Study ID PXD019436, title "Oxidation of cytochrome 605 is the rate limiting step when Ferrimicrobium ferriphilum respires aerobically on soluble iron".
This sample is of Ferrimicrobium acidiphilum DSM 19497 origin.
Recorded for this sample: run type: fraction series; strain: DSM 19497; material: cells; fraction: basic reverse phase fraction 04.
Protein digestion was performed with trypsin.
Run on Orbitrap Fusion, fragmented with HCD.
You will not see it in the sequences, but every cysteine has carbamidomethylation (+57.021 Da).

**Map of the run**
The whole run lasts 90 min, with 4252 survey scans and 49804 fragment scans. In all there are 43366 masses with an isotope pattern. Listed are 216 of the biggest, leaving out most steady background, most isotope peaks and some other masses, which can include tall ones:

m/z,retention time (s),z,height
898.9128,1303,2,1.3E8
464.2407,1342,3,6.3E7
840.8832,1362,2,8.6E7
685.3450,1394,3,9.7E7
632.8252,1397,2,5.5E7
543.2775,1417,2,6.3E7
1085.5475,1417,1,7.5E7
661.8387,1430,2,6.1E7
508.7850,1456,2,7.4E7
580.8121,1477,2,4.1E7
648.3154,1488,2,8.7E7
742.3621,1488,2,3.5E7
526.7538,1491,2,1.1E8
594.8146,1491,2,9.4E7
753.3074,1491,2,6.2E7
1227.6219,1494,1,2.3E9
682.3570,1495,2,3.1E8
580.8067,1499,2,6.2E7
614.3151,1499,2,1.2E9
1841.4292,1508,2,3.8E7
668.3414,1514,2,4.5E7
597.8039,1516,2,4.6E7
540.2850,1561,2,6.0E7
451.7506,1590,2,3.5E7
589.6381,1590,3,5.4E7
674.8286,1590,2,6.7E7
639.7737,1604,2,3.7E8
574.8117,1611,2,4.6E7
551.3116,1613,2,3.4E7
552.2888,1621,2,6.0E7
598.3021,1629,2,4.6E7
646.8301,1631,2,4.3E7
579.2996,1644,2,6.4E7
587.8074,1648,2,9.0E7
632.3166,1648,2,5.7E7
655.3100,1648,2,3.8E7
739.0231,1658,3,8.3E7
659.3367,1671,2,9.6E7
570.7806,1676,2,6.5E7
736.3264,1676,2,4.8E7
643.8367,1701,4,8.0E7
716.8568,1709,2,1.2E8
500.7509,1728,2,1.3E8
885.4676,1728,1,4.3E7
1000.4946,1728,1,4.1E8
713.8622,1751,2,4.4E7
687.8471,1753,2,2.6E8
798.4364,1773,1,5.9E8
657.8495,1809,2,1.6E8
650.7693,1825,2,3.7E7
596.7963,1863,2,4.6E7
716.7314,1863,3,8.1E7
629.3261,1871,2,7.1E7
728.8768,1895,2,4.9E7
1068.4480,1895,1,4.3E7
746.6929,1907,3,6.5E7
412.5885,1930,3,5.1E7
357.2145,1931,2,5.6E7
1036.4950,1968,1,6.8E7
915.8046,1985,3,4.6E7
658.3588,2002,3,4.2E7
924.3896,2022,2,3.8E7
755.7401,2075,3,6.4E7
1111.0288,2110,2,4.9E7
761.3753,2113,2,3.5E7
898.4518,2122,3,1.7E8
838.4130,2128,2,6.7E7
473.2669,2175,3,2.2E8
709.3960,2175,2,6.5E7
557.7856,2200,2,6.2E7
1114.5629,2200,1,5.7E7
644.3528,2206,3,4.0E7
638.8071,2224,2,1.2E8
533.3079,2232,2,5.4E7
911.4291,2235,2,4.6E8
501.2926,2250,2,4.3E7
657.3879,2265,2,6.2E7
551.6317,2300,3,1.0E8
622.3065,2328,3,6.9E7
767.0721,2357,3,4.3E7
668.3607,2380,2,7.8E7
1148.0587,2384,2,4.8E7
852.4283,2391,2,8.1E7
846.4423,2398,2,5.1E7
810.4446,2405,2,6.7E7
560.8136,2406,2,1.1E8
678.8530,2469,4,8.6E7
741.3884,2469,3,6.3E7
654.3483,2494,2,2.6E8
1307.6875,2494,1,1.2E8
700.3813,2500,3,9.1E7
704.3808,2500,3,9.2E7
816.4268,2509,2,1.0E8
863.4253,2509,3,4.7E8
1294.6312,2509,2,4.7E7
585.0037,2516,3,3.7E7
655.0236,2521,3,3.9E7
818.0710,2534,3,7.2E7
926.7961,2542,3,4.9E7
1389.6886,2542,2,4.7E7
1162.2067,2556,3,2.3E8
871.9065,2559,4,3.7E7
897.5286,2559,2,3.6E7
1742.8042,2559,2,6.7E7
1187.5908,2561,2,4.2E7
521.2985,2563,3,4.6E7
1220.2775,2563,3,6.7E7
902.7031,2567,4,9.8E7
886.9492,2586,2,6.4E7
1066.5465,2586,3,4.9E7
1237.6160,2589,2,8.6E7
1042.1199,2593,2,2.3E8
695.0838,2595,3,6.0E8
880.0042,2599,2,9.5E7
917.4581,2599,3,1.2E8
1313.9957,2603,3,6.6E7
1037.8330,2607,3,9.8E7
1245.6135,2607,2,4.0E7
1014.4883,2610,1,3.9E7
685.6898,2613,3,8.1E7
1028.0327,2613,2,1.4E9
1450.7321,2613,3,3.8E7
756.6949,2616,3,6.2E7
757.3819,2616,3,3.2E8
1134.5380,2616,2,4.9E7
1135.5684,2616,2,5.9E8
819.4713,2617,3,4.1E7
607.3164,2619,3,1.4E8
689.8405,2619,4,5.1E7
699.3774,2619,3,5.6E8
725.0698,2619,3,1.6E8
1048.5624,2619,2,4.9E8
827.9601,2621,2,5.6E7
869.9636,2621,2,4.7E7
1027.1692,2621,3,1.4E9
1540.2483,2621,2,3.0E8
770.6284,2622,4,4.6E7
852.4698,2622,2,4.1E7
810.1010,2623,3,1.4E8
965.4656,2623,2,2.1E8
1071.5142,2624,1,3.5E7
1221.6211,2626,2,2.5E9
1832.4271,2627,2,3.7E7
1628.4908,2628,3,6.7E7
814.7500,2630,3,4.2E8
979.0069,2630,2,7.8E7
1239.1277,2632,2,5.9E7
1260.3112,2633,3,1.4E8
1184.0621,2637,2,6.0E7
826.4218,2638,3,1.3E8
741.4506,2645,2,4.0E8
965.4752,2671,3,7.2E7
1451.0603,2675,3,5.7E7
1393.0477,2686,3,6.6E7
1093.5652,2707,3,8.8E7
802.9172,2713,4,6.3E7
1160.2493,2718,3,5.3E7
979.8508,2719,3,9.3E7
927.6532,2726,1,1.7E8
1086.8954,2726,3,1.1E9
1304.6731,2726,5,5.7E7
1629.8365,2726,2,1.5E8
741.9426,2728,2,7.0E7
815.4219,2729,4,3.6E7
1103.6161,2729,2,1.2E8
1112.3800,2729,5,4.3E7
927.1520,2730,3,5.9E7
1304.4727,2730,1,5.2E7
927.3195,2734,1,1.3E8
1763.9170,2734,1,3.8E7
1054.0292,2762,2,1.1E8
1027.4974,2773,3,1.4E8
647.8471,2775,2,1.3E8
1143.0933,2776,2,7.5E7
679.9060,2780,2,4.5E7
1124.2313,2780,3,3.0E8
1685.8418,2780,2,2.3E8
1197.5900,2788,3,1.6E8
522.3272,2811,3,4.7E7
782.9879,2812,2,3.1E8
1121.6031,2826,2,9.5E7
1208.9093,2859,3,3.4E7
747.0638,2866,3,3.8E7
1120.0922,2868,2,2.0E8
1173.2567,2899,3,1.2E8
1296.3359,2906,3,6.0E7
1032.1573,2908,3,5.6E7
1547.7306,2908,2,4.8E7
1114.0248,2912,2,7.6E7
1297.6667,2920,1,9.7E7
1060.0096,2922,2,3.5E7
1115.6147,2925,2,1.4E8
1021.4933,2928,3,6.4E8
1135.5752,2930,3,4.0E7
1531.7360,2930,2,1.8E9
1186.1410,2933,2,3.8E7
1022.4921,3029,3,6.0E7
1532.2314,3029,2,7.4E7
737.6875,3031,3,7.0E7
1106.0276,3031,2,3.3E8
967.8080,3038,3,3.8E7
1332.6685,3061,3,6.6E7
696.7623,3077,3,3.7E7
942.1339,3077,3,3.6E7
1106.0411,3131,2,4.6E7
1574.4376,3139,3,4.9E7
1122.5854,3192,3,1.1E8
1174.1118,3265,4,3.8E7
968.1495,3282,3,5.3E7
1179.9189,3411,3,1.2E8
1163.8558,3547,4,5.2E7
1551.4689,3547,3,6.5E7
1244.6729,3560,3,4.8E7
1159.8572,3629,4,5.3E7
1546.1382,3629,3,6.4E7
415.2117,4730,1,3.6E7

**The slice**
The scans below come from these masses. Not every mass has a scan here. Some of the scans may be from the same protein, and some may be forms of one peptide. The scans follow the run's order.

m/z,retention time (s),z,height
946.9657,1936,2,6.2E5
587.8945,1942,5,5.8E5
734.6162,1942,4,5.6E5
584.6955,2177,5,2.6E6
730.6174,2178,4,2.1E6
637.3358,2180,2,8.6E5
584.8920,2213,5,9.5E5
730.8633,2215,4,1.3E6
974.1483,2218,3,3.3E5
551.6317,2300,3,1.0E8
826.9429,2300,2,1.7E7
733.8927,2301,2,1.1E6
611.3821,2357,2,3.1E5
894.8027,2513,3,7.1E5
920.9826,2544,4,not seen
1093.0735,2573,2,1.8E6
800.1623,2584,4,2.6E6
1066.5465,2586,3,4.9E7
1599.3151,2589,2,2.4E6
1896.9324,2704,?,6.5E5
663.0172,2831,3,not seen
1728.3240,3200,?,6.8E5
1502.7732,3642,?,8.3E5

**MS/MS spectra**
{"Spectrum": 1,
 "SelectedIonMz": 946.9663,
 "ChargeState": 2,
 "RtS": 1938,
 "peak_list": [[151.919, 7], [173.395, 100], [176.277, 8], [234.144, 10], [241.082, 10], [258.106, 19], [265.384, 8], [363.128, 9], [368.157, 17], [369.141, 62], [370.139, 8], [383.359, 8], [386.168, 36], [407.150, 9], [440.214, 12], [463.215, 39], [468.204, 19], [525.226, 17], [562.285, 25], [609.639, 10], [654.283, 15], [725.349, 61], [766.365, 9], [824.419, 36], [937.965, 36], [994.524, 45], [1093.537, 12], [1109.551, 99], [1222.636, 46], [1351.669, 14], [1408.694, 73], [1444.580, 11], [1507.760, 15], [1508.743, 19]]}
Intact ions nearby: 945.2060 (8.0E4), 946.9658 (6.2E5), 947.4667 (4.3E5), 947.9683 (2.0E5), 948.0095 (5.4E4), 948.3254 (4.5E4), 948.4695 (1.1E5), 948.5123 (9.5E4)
Call: QEQVGEIN(+0.98)GIVYVNDSK
Confidence: 0.99
Protein: UDP-N-acetylmuramoylalanine--D-glutamate ligase (murD, A0A0D8FU34)
Peak identities: y2 +SK = 234.144, y4 +ND = 463.215, y5 +V = 562.285, y6 +Y = 725.349, y7 +V = 824.419, y9 +GI = 994.524, y10 +N(+0.98) = 1109.551, y11 +I = 1222.636, y12 +E = 1351.669, y13 +G = 1408.694, y14 +V = 1507.760, b2 +QE = 258.106, b3 +Q = 386.168, b2-NH3 = 241.082, b3-H2O = 368.157, b3-NH3 = 369.141, b4-NH3 = 468.204, b5-NH3 = 525.226, prec-H2O^2 = 937.965

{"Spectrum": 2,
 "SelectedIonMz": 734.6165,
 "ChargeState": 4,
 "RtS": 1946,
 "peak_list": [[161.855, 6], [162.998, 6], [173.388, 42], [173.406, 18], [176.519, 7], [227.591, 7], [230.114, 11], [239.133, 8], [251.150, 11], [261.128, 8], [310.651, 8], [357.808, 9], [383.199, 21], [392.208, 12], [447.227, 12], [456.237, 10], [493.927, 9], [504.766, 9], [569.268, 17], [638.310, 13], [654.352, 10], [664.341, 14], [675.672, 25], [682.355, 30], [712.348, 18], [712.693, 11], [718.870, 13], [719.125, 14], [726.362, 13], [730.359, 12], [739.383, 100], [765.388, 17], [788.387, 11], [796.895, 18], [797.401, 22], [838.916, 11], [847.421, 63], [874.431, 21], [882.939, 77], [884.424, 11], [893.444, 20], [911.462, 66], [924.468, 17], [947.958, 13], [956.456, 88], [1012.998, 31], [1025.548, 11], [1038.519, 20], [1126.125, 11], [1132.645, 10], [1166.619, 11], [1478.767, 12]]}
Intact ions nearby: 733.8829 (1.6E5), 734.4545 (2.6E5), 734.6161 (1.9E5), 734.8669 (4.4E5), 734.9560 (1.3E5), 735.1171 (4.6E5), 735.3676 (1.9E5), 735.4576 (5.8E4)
Call: IHSSGSITQIM(+15.99)ATDPTLQHLLSSGHCK
Confidence: 0.90
Protein: Lipoprotein LpqB (FEAC_19450, A0A0D8FST7)
Peak identities: y9 = 1038.519, y13^2 = 739.383, y14^2 +D = 796.895, y15^2 +T = 847.421, y16^2 +A = 882.939, y17^2 +M(+15.99) = 956.456, y18^2 +I = 1012.998, y18^3 = 675.672, b2 +IH = 251.150, b6 = 569.268, b7 +I = 682.355, b8^2 +T = 392.208, b9 +Q = 911.462, b9^2 = 456.237, y8-NH3 = 884.424, y15-NH3^2 = 838.916, y16-NH3^2 = 874.431, y17-NH3^2 = 947.958, b7-H2O = 664.341, b8-H2O = 765.388, b8-H2O^2 = 383.199, b9-H2O = 893.444, b9-H2O^2 = 447.227, prec-NH3^4 = 730.359, internal-TQ = 230.114, internal-IM(+15.99) = 261.128, y14^2 13C = 797.401

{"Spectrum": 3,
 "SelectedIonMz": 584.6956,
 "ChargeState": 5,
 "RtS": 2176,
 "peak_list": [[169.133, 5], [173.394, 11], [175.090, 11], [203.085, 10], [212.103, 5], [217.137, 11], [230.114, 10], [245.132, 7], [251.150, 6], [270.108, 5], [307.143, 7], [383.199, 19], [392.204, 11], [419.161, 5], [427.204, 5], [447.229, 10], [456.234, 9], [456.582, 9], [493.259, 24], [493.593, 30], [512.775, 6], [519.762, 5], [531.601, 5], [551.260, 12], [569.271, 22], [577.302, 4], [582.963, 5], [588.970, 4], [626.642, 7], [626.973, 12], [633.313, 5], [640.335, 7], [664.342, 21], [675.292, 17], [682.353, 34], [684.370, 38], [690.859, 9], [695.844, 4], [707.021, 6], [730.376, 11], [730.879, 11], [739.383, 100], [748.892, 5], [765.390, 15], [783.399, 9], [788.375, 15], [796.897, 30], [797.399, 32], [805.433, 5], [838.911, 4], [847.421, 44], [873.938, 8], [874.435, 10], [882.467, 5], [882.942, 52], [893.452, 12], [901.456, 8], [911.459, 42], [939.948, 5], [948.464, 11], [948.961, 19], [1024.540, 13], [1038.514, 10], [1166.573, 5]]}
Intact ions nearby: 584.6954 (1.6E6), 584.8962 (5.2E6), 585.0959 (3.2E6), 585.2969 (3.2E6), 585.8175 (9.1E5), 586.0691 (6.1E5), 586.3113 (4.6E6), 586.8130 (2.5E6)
Compared with scan 2, this peptide measures about 16.00 Da lighter. Recurring here: that scan's b8^2, b9, b9^2, y9, y13^2, y14^2, y15^2 and y16^2. Moved by the same mass, divided by the ion's charge: scan 2's y17^2 to 948.464.
Call: IHSSGSITQIMATDPTLQHLLSSGHCK
Confidence: 0.99
Protein: Lipoprotein LpqB (FEAC_19450, A0A0D8FST7)
Peak identities: y2 +CK = 307.143, y6 = 675.292, y7 +L = 788.375, y8 +L = 901.456, y9 +H = 1038.514, y9^2 = 519.762, y10 +Q = 1166.573, y11^2 +L = 640.335, y12^2 +T = 690.859, y13^2 +P = 739.383, y13^3 = 493.259, y14^2 +D = 796.897, y14^3 = 531.601, y15^2 +T = 847.421, y16^2 +A = 882.942, y16^3 = 588.970, y17^2 +M = 948.464, b2 +IH = 251.150, b6 = 569.271, b7 +I = 682.353, b8 +T = 783.399, b8^2 = 392.204, b9 +Q = 911.459, b9^2 = 456.234, b10 +I = 1024.540, b10^2 = 512.775, b13^2 +MAT = 664.342, y13-H2O^2 = 730.376, y13-NH3^2 = 730.879, y15-NH3^2 = 838.911, y16-H2O^2 = 873.938, y16-NH3^2 = 874.435, y17-NH3^2 = 939.948, b6-H2O = 551.260, b8-H2O = 765.390, b8-H2O^2 = 383.199, b9-H2O = 893.452, b9-H2O^2 = 447.229, internal-MA-CO = 175.090, internal-MA = 203.085, internal-TQ-H2O = 212.103, internal-IM-CO = 217.137, internal-TQ = 230.114, internal-IM = 245.132, internal-MATD = 419.161, y13^3 13C = 493.593, y14^2 13C = 797.399, y17^2 13C = 948.961

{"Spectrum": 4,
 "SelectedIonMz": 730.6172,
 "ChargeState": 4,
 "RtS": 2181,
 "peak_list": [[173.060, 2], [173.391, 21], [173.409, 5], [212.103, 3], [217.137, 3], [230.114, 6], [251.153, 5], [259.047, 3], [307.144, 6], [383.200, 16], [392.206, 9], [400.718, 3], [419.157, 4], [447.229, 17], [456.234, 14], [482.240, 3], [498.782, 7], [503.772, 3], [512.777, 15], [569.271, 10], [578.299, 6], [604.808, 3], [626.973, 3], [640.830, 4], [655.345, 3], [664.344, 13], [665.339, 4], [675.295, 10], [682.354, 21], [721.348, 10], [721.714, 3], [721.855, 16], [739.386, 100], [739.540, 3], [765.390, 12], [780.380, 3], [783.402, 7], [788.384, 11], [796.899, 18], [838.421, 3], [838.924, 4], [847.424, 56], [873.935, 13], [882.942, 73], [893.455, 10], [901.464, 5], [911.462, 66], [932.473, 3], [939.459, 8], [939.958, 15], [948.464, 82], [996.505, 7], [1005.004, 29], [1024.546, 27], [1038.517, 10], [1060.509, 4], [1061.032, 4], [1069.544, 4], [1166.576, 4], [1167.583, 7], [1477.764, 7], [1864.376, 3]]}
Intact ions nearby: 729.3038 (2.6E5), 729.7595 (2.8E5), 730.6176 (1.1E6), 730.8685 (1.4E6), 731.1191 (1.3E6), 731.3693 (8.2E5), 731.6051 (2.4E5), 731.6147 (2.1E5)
Same neutral mass as scan 3, at another charge and at about the same time. Shared peaks include that scan's y8, y9, y10, y13^2, y14^2, y15^2, y16^2 and y17^2.
Call: IHSSGSITQIMATDPTLQHLLSSGHCK
Confidence: 0.99
Protein: Lipoprotein LpqB (FEAC_19450, A0A0D8FST7)
Peak identities: y2 +CK = 307.144, y6 = 675.295, y7 +L = 788.384, y8 +L = 901.464, y9 +H = 1038.517, y10 +Q = 1166.576, y13 +PTL = 1477.764, y13^2 = 739.386, y14^2 +D = 796.899, y15^2 +T = 847.424, y16^2 +A = 882.942, y17^2 +M = 948.464, y18^2 +I = 1005.004, b2 +IH = 251.153, b5 +SSG = 482.240, b6 +S = 569.271, b7 +I = 682.354, b8 +T = 783.402, b8^2 = 392.206, b9 +Q = 911.462, b9^2 = 456.234, b10 +I = 1024.546, b10^2 = 512.777, b11^2 +M = 578.299, b13^2 +AT = 664.344, b14^2 +D = 721.855, y15-H2O^2 = 838.421, y16-H2O^2 = 873.935, y17-H2O^2 = 939.459, y17-NH3^2 = 939.958, y21-NH3^2 = 1167.583, b8-H2O = 765.390, b8-H2O^2 = 383.200, b9-H2O = 893.455, b9-H2O^2 = 447.229, b10-H2O^2 = 503.772, b12-H2O^2 = 604.808, b18-H2O^2 = 932.473, internal-TQ-H2O = 212.103, internal-TQ = 230.114, y15-H2O^2 13C = 838.924

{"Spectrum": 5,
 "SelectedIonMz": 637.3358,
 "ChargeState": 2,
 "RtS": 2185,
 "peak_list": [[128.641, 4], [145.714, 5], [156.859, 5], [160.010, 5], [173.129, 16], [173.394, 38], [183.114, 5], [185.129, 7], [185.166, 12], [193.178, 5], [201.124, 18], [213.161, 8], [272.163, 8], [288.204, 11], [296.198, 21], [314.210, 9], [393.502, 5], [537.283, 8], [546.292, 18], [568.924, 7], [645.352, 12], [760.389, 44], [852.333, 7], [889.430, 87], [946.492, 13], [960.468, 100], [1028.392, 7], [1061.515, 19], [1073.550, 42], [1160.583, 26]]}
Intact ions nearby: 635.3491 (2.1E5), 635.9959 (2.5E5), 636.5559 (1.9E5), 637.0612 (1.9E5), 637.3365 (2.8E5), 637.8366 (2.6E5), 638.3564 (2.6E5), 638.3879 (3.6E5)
Call: LSLAEDVEELR
Confidence: 0.99
Protein: UDP-N-acetylmuramoylalanine--D-glutamate ligase (murD, A0A0D8FU34)
Peak identities: y2 +LR = 288.204, y4 +EE = 546.292, y5 +V = 645.352, y6 +D = 760.389, y7 +E = 889.430, y8 +A = 960.468, y9 +L = 1073.550, y9^2 = 537.283, y10 +S = 1160.583, b2 +LS = 201.124, b3 +L = 314.210, b2-H2O = 183.114, b3-H2O = 296.198, a2 = 173.129, internal-LA = 185.129, internal-SLA = 272.163

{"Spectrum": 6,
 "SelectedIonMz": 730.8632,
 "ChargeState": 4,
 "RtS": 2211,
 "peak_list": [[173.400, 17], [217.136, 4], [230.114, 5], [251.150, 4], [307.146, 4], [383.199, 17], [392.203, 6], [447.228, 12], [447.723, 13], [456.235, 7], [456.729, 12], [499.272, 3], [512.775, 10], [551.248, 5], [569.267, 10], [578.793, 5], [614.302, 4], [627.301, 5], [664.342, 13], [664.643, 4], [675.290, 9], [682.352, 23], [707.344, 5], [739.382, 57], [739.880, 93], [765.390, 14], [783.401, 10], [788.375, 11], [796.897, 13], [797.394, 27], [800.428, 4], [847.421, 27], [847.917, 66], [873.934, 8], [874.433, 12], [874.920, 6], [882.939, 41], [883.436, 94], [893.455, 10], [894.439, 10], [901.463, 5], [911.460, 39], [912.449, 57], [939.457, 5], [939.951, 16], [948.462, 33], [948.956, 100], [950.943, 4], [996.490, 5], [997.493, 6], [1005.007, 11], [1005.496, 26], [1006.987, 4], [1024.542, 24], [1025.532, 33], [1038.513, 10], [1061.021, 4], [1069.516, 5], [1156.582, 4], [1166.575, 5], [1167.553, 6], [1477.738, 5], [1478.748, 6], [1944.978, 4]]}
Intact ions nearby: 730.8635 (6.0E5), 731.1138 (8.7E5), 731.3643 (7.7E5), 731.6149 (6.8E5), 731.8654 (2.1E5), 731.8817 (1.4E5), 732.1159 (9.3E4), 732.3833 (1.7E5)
Call: IHSSGSITQIMATDPTLQ(+0.98)HLLSSGHCK
Confidence: 0.40
Alternative assignments: IHSSGSITQ(+0.98)IMATDPTLQHLLSSGHCK (confidence 0.20)
Protein: Lipoprotein LpqB (FEAC_19450, A0A0D8FST7), if the peptide is right
Peak identities, assuming the first: y2 +CK = 307.146, y6 = 675.290, y7 +L = 788.375, y8 +L = 901.463, y9 +H = 1038.513, y10 +Q(+0.98) = 1167.553, y13 +PTL = 1478.748, y13^2 = 739.880, y14^2 +D = 797.394, y15^2 +T = 847.917, y16^2 +A = 883.436, y17^2 +M = 948.956, y18^2 +I = 1005.496, y19^2 +Q = 1069.516, b2 +IH = 251.150, b6 = 569.267, b7 +I = 682.352, b8 +T = 783.401, b8^2 = 392.203, b9 +Q = 911.460, b9^2 = 456.235, b10 +I = 1024.542, b10^2 = 512.775, b13^2 +MAT = 664.342, y16-H2O^2 = 874.433, y16-NH3^2 = 874.920, y17-H2O^2 = 939.951, y18-H2O^2 = 996.490, y19-NH3^2 = 1061.021, b6-H2O = 551.248, b8-H2O = 765.390, b8-H2O^2 = 383.199, b9-H2O = 893.455, b9-NH3 = 894.439, b9-H2O^2 = 447.228, b9-NH3^2 = 447.723, internal-TQ = 230.114

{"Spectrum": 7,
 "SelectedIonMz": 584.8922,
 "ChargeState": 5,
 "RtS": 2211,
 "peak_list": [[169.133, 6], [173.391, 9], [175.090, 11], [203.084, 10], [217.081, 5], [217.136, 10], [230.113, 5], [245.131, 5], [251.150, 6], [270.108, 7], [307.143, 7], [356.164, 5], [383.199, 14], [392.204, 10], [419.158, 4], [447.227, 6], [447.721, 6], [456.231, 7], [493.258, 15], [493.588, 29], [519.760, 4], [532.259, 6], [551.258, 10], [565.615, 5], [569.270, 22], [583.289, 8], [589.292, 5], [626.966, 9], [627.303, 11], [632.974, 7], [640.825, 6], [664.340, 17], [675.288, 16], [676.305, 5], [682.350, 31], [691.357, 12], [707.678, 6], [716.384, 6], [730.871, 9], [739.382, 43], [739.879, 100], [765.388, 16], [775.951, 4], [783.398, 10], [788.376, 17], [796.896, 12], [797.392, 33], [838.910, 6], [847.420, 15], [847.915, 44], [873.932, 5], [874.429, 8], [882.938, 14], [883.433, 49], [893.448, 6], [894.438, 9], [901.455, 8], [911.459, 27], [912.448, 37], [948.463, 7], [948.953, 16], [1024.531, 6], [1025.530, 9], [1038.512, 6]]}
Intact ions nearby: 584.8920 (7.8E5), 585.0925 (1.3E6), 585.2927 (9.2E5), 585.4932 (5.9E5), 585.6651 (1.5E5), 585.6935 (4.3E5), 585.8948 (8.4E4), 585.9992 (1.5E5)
Against scan 3, the neutral mass is about 0.98 Da heavier. Shared peaks include that scan's b10, b13^2, y2, y6, y7, y8, y9 and y9^2. Shifted by that mass, divided by the ion's charge: scan 3's y11^2 to 640.825, y12^2 to 691.357, y13^2 to 739.879, y13^3 to 493.588, y14^2 to 797.392.
Call: IHSSGSITQIMATDPTLQ(+0.98)HLLSSGHCK
Confidence: 0.95
Protein: Lipoprotein LpqB (FEAC_19450, A0A0D8FST7)
Peak identities: y2 +CK = 307.143, y6 = 675.288, y7 +L = 788.376, y8 +L = 901.455, y9 +H = 1038.512, y9^2 = 519.760, y11^2 +LQ(+0.98) = 640.825, y12^2 +T = 691.357, y13^2 +P = 739.879, y13^3 = 493.588, y14^2 +D = 797.392, y15^2 +T = 847.915, y15^3 = 565.615, y16^2 +A = 883.433, y16^3 = 589.292, y17^2 +M = 948.953, y17^3 = 632.974, b2 +IH = 251.150, b6 = 569.270, b7 +I = 682.350, b8 +T = 783.398, b8^2 = 392.204, b9 +Q = 911.459, b9^2 = 456.231, b10 +I = 1024.531, b13^2 +MAT = 664.340, y13-H2O^2 = 730.871, y15-H2O^2 = 838.910, y16-H2O^2 = 874.429, b6-H2O = 551.258, b8-H2O = 765.388, b8-H2O^2 = 383.199, b9-H2O = 893.448, b9-NH3 = 894.438, b9-H2O^2 = 447.227, b9-NH3^2 = 447.721, internal-MA-CO = 175.090, internal-MA = 203.084, internal-TD = 217.081, internal-IM-CO = 217.136, internal-TQ = 230.113, internal-IM = 245.131, internal-MATD = 419.158

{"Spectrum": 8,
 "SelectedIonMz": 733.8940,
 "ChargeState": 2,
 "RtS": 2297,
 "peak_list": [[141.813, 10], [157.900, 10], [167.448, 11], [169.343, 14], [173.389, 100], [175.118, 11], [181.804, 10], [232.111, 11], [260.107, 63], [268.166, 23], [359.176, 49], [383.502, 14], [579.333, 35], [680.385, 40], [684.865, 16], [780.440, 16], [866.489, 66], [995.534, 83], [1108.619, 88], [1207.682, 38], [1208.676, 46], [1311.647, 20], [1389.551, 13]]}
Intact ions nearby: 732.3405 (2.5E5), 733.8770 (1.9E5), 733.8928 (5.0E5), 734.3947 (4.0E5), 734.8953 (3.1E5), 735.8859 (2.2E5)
Call: VCVLESVTGPLHR
Confidence: 0.99
Protein: Septum formation-related domain-containing protein (FEAC_27440, A0A0D8FRB0)
Peak identities: y1 +R = 175.118, y5 = 579.333, y6 +T = 680.385, y8 +SV = 866.489, y9 +E = 995.534, y10 +L = 1108.619, y11 +V = 1207.682, b2 +VC = 260.107, b3 +V = 359.176, a2 = 232.111, internal-GPL = 268.166, y11 13C = 1208.676

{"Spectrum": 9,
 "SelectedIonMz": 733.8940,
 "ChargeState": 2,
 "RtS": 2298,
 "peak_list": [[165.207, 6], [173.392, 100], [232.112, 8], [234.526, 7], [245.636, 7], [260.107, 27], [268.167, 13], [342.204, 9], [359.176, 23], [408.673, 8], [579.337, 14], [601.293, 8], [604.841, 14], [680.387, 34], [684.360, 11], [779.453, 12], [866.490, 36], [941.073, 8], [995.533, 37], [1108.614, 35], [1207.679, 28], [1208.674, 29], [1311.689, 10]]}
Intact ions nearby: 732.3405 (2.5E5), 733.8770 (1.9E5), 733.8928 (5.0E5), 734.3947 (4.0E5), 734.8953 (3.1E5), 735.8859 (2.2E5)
The same precursor as scan 8 and at about the same time. Recurring here: scan 8's b2, b3, y5, y6, y8, y9, y10 and y11.
Call: VCVLESVTGPLHR
Confidence: 0.99
Protein: Septum formation-related domain-containing protein (FEAC_27440, A0A0D8FRB0)
Peak identities: y5 = 579.337, y6 +T = 680.387, y7 +V = 779.453, y8 +S = 866.490, y9 +E = 995.533, y10 +L = 1108.614, y11 +V = 1207.679, y12^2 +C = 684.360, b2 +VC = 260.107, b3 +V = 359.176, a2 = 232.112, internal-GPL = 268.167, internal-VLE = 342.204, y11 13C = 1208.674

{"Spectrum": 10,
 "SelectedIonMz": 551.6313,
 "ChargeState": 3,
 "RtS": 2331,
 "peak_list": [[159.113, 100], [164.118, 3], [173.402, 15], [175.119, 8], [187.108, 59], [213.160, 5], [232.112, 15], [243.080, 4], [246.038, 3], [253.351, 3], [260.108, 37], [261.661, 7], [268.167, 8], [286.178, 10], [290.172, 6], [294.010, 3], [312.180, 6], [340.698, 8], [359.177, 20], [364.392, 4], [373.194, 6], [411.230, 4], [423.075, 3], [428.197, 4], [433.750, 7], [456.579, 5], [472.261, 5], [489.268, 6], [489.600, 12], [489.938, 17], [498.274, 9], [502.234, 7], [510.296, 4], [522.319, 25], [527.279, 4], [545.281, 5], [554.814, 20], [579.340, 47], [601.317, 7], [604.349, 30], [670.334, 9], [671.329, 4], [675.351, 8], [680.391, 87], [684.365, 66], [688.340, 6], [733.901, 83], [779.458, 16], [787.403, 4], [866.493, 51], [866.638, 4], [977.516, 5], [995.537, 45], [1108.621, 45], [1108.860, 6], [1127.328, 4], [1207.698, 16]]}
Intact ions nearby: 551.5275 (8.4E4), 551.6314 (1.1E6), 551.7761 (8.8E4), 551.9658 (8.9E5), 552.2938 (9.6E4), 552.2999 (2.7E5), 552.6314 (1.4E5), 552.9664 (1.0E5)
Relative to scan 8, the neutral mass is about 186.10 Da heavier. The two peak together, so the shorter may have broken off the longer in the ion source. Recurring here: scan 8's y1, y5, y6, y8, y9, y10 and y11. Shifted by that mass: scan 8's b3 to 545.281 (b5 here).
Call: SVVCVLESVTGPLHR
Confidence: 0.99
Protein: Septum formation-related domain-containing protein (FEAC_27440, A0A0D8FRB0)
Peak identities: y1 +R = 175.119, y2 +H = 312.180, y4 +PL = 522.319, y4^2 = 261.661, y5 +G = 579.340, y5^2 = 290.172, y6 +T = 680.391, y6^2 = 340.698, y7 +V = 779.458, y8 +S = 866.493, y8^2 = 433.750, y9 +E = 995.537, y9^2 = 498.274, y10 +L = 1108.621, y10^2 = 554.814, y11 +V = 1207.698, y11^2 = 604.349, y12^2 +C = 684.365, y12^3 = 456.579, y13^2 +V = 733.901, y13^3 = 489.600, b2 +SV = 187.108, b3 +V = 286.178, b5 +CV = 545.281, b7 +LE = 787.403, y9-H2O = 977.516, y9-H2O^2 = 489.268, y12-H2O^2 = 675.351, b3-H2O = 268.167, b4-H2O = 428.197, a2 = 159.113, internal-VL = 213.160, internal-VC-CO = 232.112, internal-VC = 260.108, internal-VVC = 359.177, internal-CVL = 373.194, internal-VCVL = 472.261, internal-CVLE = 502.234, y13^3 13C = 489.938

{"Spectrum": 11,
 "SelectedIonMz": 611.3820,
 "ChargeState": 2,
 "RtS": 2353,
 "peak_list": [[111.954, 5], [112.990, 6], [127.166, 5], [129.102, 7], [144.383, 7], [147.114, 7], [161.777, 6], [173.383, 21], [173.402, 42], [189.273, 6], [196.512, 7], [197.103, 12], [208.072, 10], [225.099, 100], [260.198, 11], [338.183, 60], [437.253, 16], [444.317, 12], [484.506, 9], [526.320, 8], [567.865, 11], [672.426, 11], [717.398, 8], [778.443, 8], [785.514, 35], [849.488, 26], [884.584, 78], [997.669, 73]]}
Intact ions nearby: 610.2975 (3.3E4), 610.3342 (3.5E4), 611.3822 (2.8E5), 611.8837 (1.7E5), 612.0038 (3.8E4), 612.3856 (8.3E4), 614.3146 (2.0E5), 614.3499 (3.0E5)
Call: SHIVILDALLK
Confidence: 0.99
Protein: RNA polymerase-associated protein RapA (FEAC_10560, A0A0D8FVH5)
Peak identities: y1 +K = 147.114, y2 +L = 260.198, y4 +AL = 444.317, y6 +LD = 672.426, y7 +I = 785.514, y8 +V = 884.584, y9 +I = 997.669, y10^2 +H = 567.865, b2 +SH = 225.099, b3 +I = 338.183, b4 +V = 437.253, b7 +ILD = 778.443, b8 +A = 849.488, y1-H2O = 129.102, a2 = 197.103

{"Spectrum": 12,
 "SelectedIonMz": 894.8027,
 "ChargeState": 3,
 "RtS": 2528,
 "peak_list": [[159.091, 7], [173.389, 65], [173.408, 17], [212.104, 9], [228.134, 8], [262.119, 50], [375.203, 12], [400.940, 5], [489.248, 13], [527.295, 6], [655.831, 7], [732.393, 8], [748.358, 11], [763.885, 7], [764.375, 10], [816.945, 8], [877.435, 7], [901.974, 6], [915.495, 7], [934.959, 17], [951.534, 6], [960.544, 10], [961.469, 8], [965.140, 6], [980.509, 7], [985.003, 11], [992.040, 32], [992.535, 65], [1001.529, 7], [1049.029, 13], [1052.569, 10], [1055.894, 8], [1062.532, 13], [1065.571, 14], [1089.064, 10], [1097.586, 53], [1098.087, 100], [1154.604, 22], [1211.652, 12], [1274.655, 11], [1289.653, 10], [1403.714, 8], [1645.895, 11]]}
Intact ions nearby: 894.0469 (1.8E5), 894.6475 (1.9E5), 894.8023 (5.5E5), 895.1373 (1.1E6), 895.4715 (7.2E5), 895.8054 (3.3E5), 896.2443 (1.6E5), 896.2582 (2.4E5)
Call: FNINPNPGAILELNLTSM(+15.99)SITHAAK
Confidence: 0.90
Protein: Processive diacylglycerol beta-glucosyltransferase (ugtP, A0A0D8FUT6)
Peak identities: y5 = 527.295, y9 = 961.469, y10 +T = 1062.532, y12 +NL = 1289.653, y19^2 = 992.040, y21^2 +PN = 1097.586, y22^2 +N = 1154.604, b2 +FN = 262.119, b3 +I = 375.203, b4 +N = 489.248, y21-NH3^2 = 1089.064, y19^2 13C = 992.535, y21^2 13C = 1098.087

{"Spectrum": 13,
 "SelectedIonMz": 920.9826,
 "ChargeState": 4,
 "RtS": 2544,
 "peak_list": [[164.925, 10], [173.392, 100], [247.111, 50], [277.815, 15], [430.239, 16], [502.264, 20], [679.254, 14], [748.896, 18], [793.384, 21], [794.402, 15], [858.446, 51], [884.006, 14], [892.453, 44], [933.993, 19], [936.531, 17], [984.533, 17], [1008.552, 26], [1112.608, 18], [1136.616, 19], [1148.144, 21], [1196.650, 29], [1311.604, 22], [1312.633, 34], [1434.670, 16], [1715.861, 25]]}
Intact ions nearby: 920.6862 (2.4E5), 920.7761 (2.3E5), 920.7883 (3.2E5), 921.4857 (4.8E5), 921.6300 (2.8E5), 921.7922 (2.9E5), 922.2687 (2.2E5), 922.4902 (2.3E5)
Call: GRPVASPSLAVSSTGEWALVPLAGGNSQVVEFSPTGR
Confidence: 0.60
Protein: Lipoprotein LpqB (FEAC_19450, A0A0D8FST7), if the peptide is right
Peak identities: y4 = 430.239, y7 +EFS = 793.384, y8 +V = 892.453, y14 = 1434.670, y17 +PLA = 1715.861, y17^2 = 858.446, b10 = 936.531, b16^2 = 748.896, b19^2 +WAL = 933.993

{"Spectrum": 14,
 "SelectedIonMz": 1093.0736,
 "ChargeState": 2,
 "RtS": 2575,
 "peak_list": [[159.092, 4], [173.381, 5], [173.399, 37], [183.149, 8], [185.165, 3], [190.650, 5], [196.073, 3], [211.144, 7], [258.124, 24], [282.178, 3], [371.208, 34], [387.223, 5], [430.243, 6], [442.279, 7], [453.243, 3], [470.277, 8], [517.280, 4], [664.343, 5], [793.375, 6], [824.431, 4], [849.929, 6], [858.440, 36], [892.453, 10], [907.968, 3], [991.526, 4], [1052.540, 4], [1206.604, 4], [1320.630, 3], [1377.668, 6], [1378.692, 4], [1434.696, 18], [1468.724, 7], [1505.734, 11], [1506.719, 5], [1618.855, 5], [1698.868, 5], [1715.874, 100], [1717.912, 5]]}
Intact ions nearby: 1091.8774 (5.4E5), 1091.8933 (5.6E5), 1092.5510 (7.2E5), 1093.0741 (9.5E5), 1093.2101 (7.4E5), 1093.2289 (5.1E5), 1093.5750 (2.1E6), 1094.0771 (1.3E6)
Call: WALVPLAGGNSQVVEFSPTGR
Confidence: 0.99
Protein: Lipoprotein LpqB (FEAC_19450, A0A0D8FST7)
Peak identities: y4 = 430.243, y5 +S = 517.280, y6 +F = 664.343, y8 +VE = 892.453, y9 +V = 991.526, y11 +SQ = 1206.604, y13 +GN = 1377.668, y14 +G = 1434.696, y15 +A = 1505.734, y17 +PL = 1715.874, y17^2 = 858.440, y18^2 +V = 907.968, b2 +WA = 258.124, b3 +L = 371.208, b4 +V = 470.277, y17-NH3^2 = 849.929, a4 = 442.279, internal-PL-CO = 183.149, internal-PL = 211.144, immonium W = 159.092

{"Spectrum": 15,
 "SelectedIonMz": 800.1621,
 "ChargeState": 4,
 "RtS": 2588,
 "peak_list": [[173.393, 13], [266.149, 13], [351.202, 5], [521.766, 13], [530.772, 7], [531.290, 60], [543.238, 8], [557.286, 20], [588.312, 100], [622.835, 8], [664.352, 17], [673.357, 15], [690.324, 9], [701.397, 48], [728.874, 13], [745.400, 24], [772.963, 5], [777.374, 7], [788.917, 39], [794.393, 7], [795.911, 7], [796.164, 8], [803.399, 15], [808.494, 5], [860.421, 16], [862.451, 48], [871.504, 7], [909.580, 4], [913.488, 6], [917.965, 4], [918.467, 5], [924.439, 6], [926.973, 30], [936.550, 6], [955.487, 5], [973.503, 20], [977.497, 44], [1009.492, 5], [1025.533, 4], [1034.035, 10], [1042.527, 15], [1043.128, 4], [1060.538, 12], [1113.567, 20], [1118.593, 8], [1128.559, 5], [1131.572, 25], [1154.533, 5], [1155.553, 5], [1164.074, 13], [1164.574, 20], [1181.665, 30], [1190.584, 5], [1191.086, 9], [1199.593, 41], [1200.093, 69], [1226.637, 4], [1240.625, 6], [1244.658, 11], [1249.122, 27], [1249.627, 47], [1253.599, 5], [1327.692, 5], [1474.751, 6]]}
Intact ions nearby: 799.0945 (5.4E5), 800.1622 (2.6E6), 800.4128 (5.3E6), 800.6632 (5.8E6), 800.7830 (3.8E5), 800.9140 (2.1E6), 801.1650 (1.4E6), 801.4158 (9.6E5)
Call: APSGTEFLGLSALTEFSGGGHPAAAAVIGPTTGR
Confidence: 0.95
Protein: Lipoprotein LpqB (FEAC_19450, A0A0D8FST7)
Peak identities: y5 = 531.290, y5^2 = 266.149, y6 +G = 588.312, y7 +I = 701.397, y7^2 = 351.202, y9 +AV = 871.504, y13 = 1181.665, y17^2 = 745.400, y18^2 +S = 788.917, y19^2 +F = 862.451, y20^2 +E = 926.973, y21^2 +T = 977.497, y22^2 +L = 1034.035, b6 = 543.238, b8 +FL = 803.399, b9 +G = 860.421, b10 +L = 973.503, b11 +S = 1060.538, b12 +A = 1131.572, b13 +L = 1244.658, b15 +TE = 1474.751, b24^2 = 1128.559, b25^2 +A = 1164.074, b26^2 +A = 1199.593, b27^2 +V = 1249.122, y20-H2O^2 = 917.965, y20-NH3^2 = 918.467, y22-NH3^2 = 1025.533, b10-H2O = 955.487, b11-H2O = 1042.527, b12-H2O = 1113.567, b13-H2O = 1226.637, b14-H2O = 1327.692, b26-H2O^2 = 1190.584, prec-NH3^4 = 795.911, prec-NH3^4 13C = 796.164, b25^2 13C = 1164.574, b26-H2O^2 13C = 1191.086, b26^2 13C = 1200.093, b27^2 13C = 1249.627

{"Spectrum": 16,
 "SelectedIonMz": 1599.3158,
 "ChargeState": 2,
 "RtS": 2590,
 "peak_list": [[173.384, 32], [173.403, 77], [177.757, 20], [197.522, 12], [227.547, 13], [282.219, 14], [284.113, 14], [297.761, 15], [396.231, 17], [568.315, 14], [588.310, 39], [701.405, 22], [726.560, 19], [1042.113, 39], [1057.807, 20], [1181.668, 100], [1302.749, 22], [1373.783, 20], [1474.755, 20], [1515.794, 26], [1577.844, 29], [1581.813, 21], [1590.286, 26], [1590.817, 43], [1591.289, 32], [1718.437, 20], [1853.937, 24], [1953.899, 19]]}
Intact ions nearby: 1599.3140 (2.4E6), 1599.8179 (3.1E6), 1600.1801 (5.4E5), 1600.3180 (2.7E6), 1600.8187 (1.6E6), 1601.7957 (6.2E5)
Same neutral mass as scan 15, at another charge and at about the same time. Recurring here: scan 15's b15, y6, y7 and y13.
Call: APSGTEFLGLSALTEFSGGGHPAAAAVIGPTTGR
Confidence: 0.60
Protein: Lipoprotein LpqB (FEAC_19450, A0A0D8FST7), if the peptide is right
Peak identities: y6 = 588.310, y7 +I = 701.405, y13 = 1181.668, b15 = 1474.755, prec-H2O^2 = 1590.286, prec-NH3^2 = 1590.817

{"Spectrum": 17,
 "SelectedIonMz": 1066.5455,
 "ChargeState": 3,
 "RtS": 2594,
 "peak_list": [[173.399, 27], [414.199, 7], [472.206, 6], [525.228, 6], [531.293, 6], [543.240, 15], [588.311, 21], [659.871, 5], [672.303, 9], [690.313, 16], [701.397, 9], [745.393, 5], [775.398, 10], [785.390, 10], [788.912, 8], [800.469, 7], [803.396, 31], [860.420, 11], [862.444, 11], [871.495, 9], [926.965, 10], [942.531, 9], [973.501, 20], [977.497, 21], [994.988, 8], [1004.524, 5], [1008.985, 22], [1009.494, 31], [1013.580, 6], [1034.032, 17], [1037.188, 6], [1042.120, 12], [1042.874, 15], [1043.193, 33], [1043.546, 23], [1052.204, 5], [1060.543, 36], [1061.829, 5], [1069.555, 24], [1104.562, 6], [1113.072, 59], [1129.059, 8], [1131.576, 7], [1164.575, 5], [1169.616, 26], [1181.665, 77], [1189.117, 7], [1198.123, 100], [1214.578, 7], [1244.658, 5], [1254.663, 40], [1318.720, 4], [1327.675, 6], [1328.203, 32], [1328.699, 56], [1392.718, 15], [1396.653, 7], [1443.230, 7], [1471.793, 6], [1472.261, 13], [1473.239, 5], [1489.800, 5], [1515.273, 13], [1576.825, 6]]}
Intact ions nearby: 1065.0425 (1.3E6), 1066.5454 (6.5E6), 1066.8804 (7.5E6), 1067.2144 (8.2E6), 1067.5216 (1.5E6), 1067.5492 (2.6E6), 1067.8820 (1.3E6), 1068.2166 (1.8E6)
The same neutral mass as scan 15, in a different charge state and at about the same time. Recurring here: scan 15's y9, y13, y17^2, y18^2, y19^2, y20^2, y21^2 and y22^2.
Call: APSGTEFLGLSALTEFSGGGHPAAAAVIGPTTGR
Confidence: 0.99
Protein: Lipoprotein LpqB (FEAC_19450, A0A0D8FST7)
Peak identities: y5 = 531.293, y6 +G = 588.311, y7 +I = 701.397, y8 +V = 800.469, y9 +A = 871.495, y10 +A = 942.531, y11 +A = 1013.580, y13 +PA = 1181.665, y14 +H = 1318.720, y14^2 = 659.871, y17 +GGG = 1489.800, y17^2 = 745.393, y18 +S = 1576.825, y18^2 = 788.912, y19^2 +F = 862.444, y20^2 +E = 926.965, y21^2 +T = 977.497, y22^2 +L = 1034.032, y23^2 +A = 1069.555, y24^2 +S = 1113.072, y25^2 +L = 1169.616, y26^2 +G = 1198.123, y27^2 +L = 1254.663, y28^2 +F = 1328.203, y29^2 +E = 1392.718, y30^2 +T = 1443.230, y32^2 +SG = 1515.273, y33^3 +P = 1042.874, b5 = 414.199, b6 +E = 543.240, b7 +F = 690.313, b8 +L = 803.396, b9 +G = 860.420, b10 +L = 973.501, b11 +S = 1060.543, b12 +A = 1131.576, b13 +L = 1244.658, b21^2 = 1008.985, y17-H2O = 1471.793, y24-NH3^2 = 1104.562, y26-H2O^2 = 1189.117, b6-H2O = 525.228, b7-H2O = 672.303, b8-H2O = 785.390, b14-H2O = 1327.675, a8 = 775.398, internal-PSGTE = 472.206, b21^2 13C = 1009.494, y28^2 13C = 1328.699

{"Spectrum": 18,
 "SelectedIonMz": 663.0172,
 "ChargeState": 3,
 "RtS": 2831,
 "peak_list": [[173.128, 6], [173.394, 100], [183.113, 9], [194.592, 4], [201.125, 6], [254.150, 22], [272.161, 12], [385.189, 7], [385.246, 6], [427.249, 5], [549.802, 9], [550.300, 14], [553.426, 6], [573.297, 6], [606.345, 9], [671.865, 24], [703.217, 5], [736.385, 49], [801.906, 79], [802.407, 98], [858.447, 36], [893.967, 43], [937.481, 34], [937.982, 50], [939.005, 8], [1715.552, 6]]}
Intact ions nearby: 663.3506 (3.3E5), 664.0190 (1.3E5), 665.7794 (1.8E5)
Call: LSALMEMIPELLEEGRR
Confidence: 0.99
Protein: RNA polymerase-associated protein RapA (FEAC_10560, A0A0D8FVH5)
Peak identities: y9^2 = 549.802, y10^2 +I = 606.345, y11^2 +M = 671.865, y12^2 +E = 736.385, y13^2 +M = 801.906, y14^2 +L = 858.447, y15^2 +A = 893.967, y16^2 +S = 937.481, b2 +LS = 201.125, b3 +A = 272.161, b4 +L = 385.246, b2-H2O = 183.113, b3-H2O = 254.150, a2 = 173.128, y13^2 13C = 802.407, y16^2 13C = 937.982

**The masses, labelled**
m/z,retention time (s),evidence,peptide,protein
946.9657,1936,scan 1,QEQVGEIN(+0.98)GIVYVNDSK,murD
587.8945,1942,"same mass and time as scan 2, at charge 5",IHSSGSITQIM(+15.99)ATDPTLQHLLSSGHCK,Lipoprotein LpqB (A0A0D8FST7)
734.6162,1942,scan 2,IHSSGSITQIM(+15.99)ATDPTLQHLLSSGHCK,Lipoprotein LpqB (A0A0D8FST7)
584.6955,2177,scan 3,IHSSGSITQIMATDPTLQHLLSSGHCK,Lipoprotein LpqB (A0A0D8FST7)
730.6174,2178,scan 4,IHSSGSITQIMATDPTLQHLLSSGHCK,Lipoprotein LpqB (A0A0D8FST7)
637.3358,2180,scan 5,LSLAEDVEELR,murD
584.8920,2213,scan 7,IHSSGSITQIMATDPTLQ(+0.98)HLLSSGHCK,Lipoprotein LpqB (A0A0D8FST7)
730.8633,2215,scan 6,IHSSGSITQIMATDPTLQ(+0.98)HLLSSGHCK (only a guess),"Lipoprotein LpqB (A0A0D8FST7), if the peptide is right"
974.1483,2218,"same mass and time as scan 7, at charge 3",IHSSGSITQIMATDPTLQ(+0.98)HLLSSGHCK,Lipoprotein LpqB (A0A0D8FST7)
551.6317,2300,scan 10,SVVCVLESVTGPLHR,Septum formation-related domain-containing protein (A0A0D8FRB0)
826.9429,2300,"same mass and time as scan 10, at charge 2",SVVCVLESVTGPLHR,Septum formation-related domain-containing protein (A0A0D8FRB0)
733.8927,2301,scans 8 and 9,VCVLESVTGPLHR,Septum formation-related domain-containing protein (A0A0D8FRB0)
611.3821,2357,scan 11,SHIVILDALLK,RNA polymerase-associated protein RapA (A0A0D8FVH5)
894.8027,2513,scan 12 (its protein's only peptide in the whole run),FNINPNPGAILELNLTSM(+15.99)SITHAAK,ugtP (rests on one peptide)
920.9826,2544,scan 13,GRPVASPSLAVSSTGEWALVPLAGGNSQVVEFSPTGR (uncertain),"Lipoprotein LpqB (A0A0D8FST7), if the peptide is right"
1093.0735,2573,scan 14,WALVPLAGGNSQVVEFSPTGR,Lipoprotein LpqB (A0A0D8FST7)
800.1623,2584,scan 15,APSGTEFLGLSALTEFSGGGHPAAAAVIGPTTGR,Lipoprotein LpqB (A0A0D8FST7)
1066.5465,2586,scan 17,APSGTEFLGLSALTEFSGGGHPAAAAVIGPTTGR,Lipoprotein LpqB (A0A0D8FST7)
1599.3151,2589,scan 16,APSGTEFLGLSALTEFSGGGHPAAAAVIGPTTGR (uncertain),"Lipoprotein LpqB (A0A0D8FST7), if the peptide is right"
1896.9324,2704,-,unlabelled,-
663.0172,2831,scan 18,LSALMEMIPELLEEGRR,RNA polymerase-associated protein RapA (A0A0D8FVH5)
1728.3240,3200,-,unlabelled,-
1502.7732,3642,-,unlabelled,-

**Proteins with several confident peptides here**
- Scans 1 and 5: 2 peptides of UDP-N-acetylmuramoylalanine--D-glutamate ligase (murD, A0A0D8FU34). These scans cover residues 31-41 and 297-313 of its 467 residues.
- Scans 2, 3, 4, 7, 14, 15 and 17: 3 peptides of Lipoprotein LpqB (FEAC_19450, A0A0D8FST7). These scans cover residues 165-191, 232-265 and 302-322 of its 380 residues. Scans 6, 13 and 16 may belong here too.
- Scans 8, 9 and 10: 2 peptides of Septum formation-related domain-containing protein (FEAC_27440, A0A0D8FRB0). These scans cover residues 141-155 of its 162 residues.
- Scans 11 and 18: 2 peptides of RNA polymerase-associated protein RapA (FEAC_10560, A0A0D8FVH5). These scans cover residues 889-899 and 924-940 of its 1093 residues.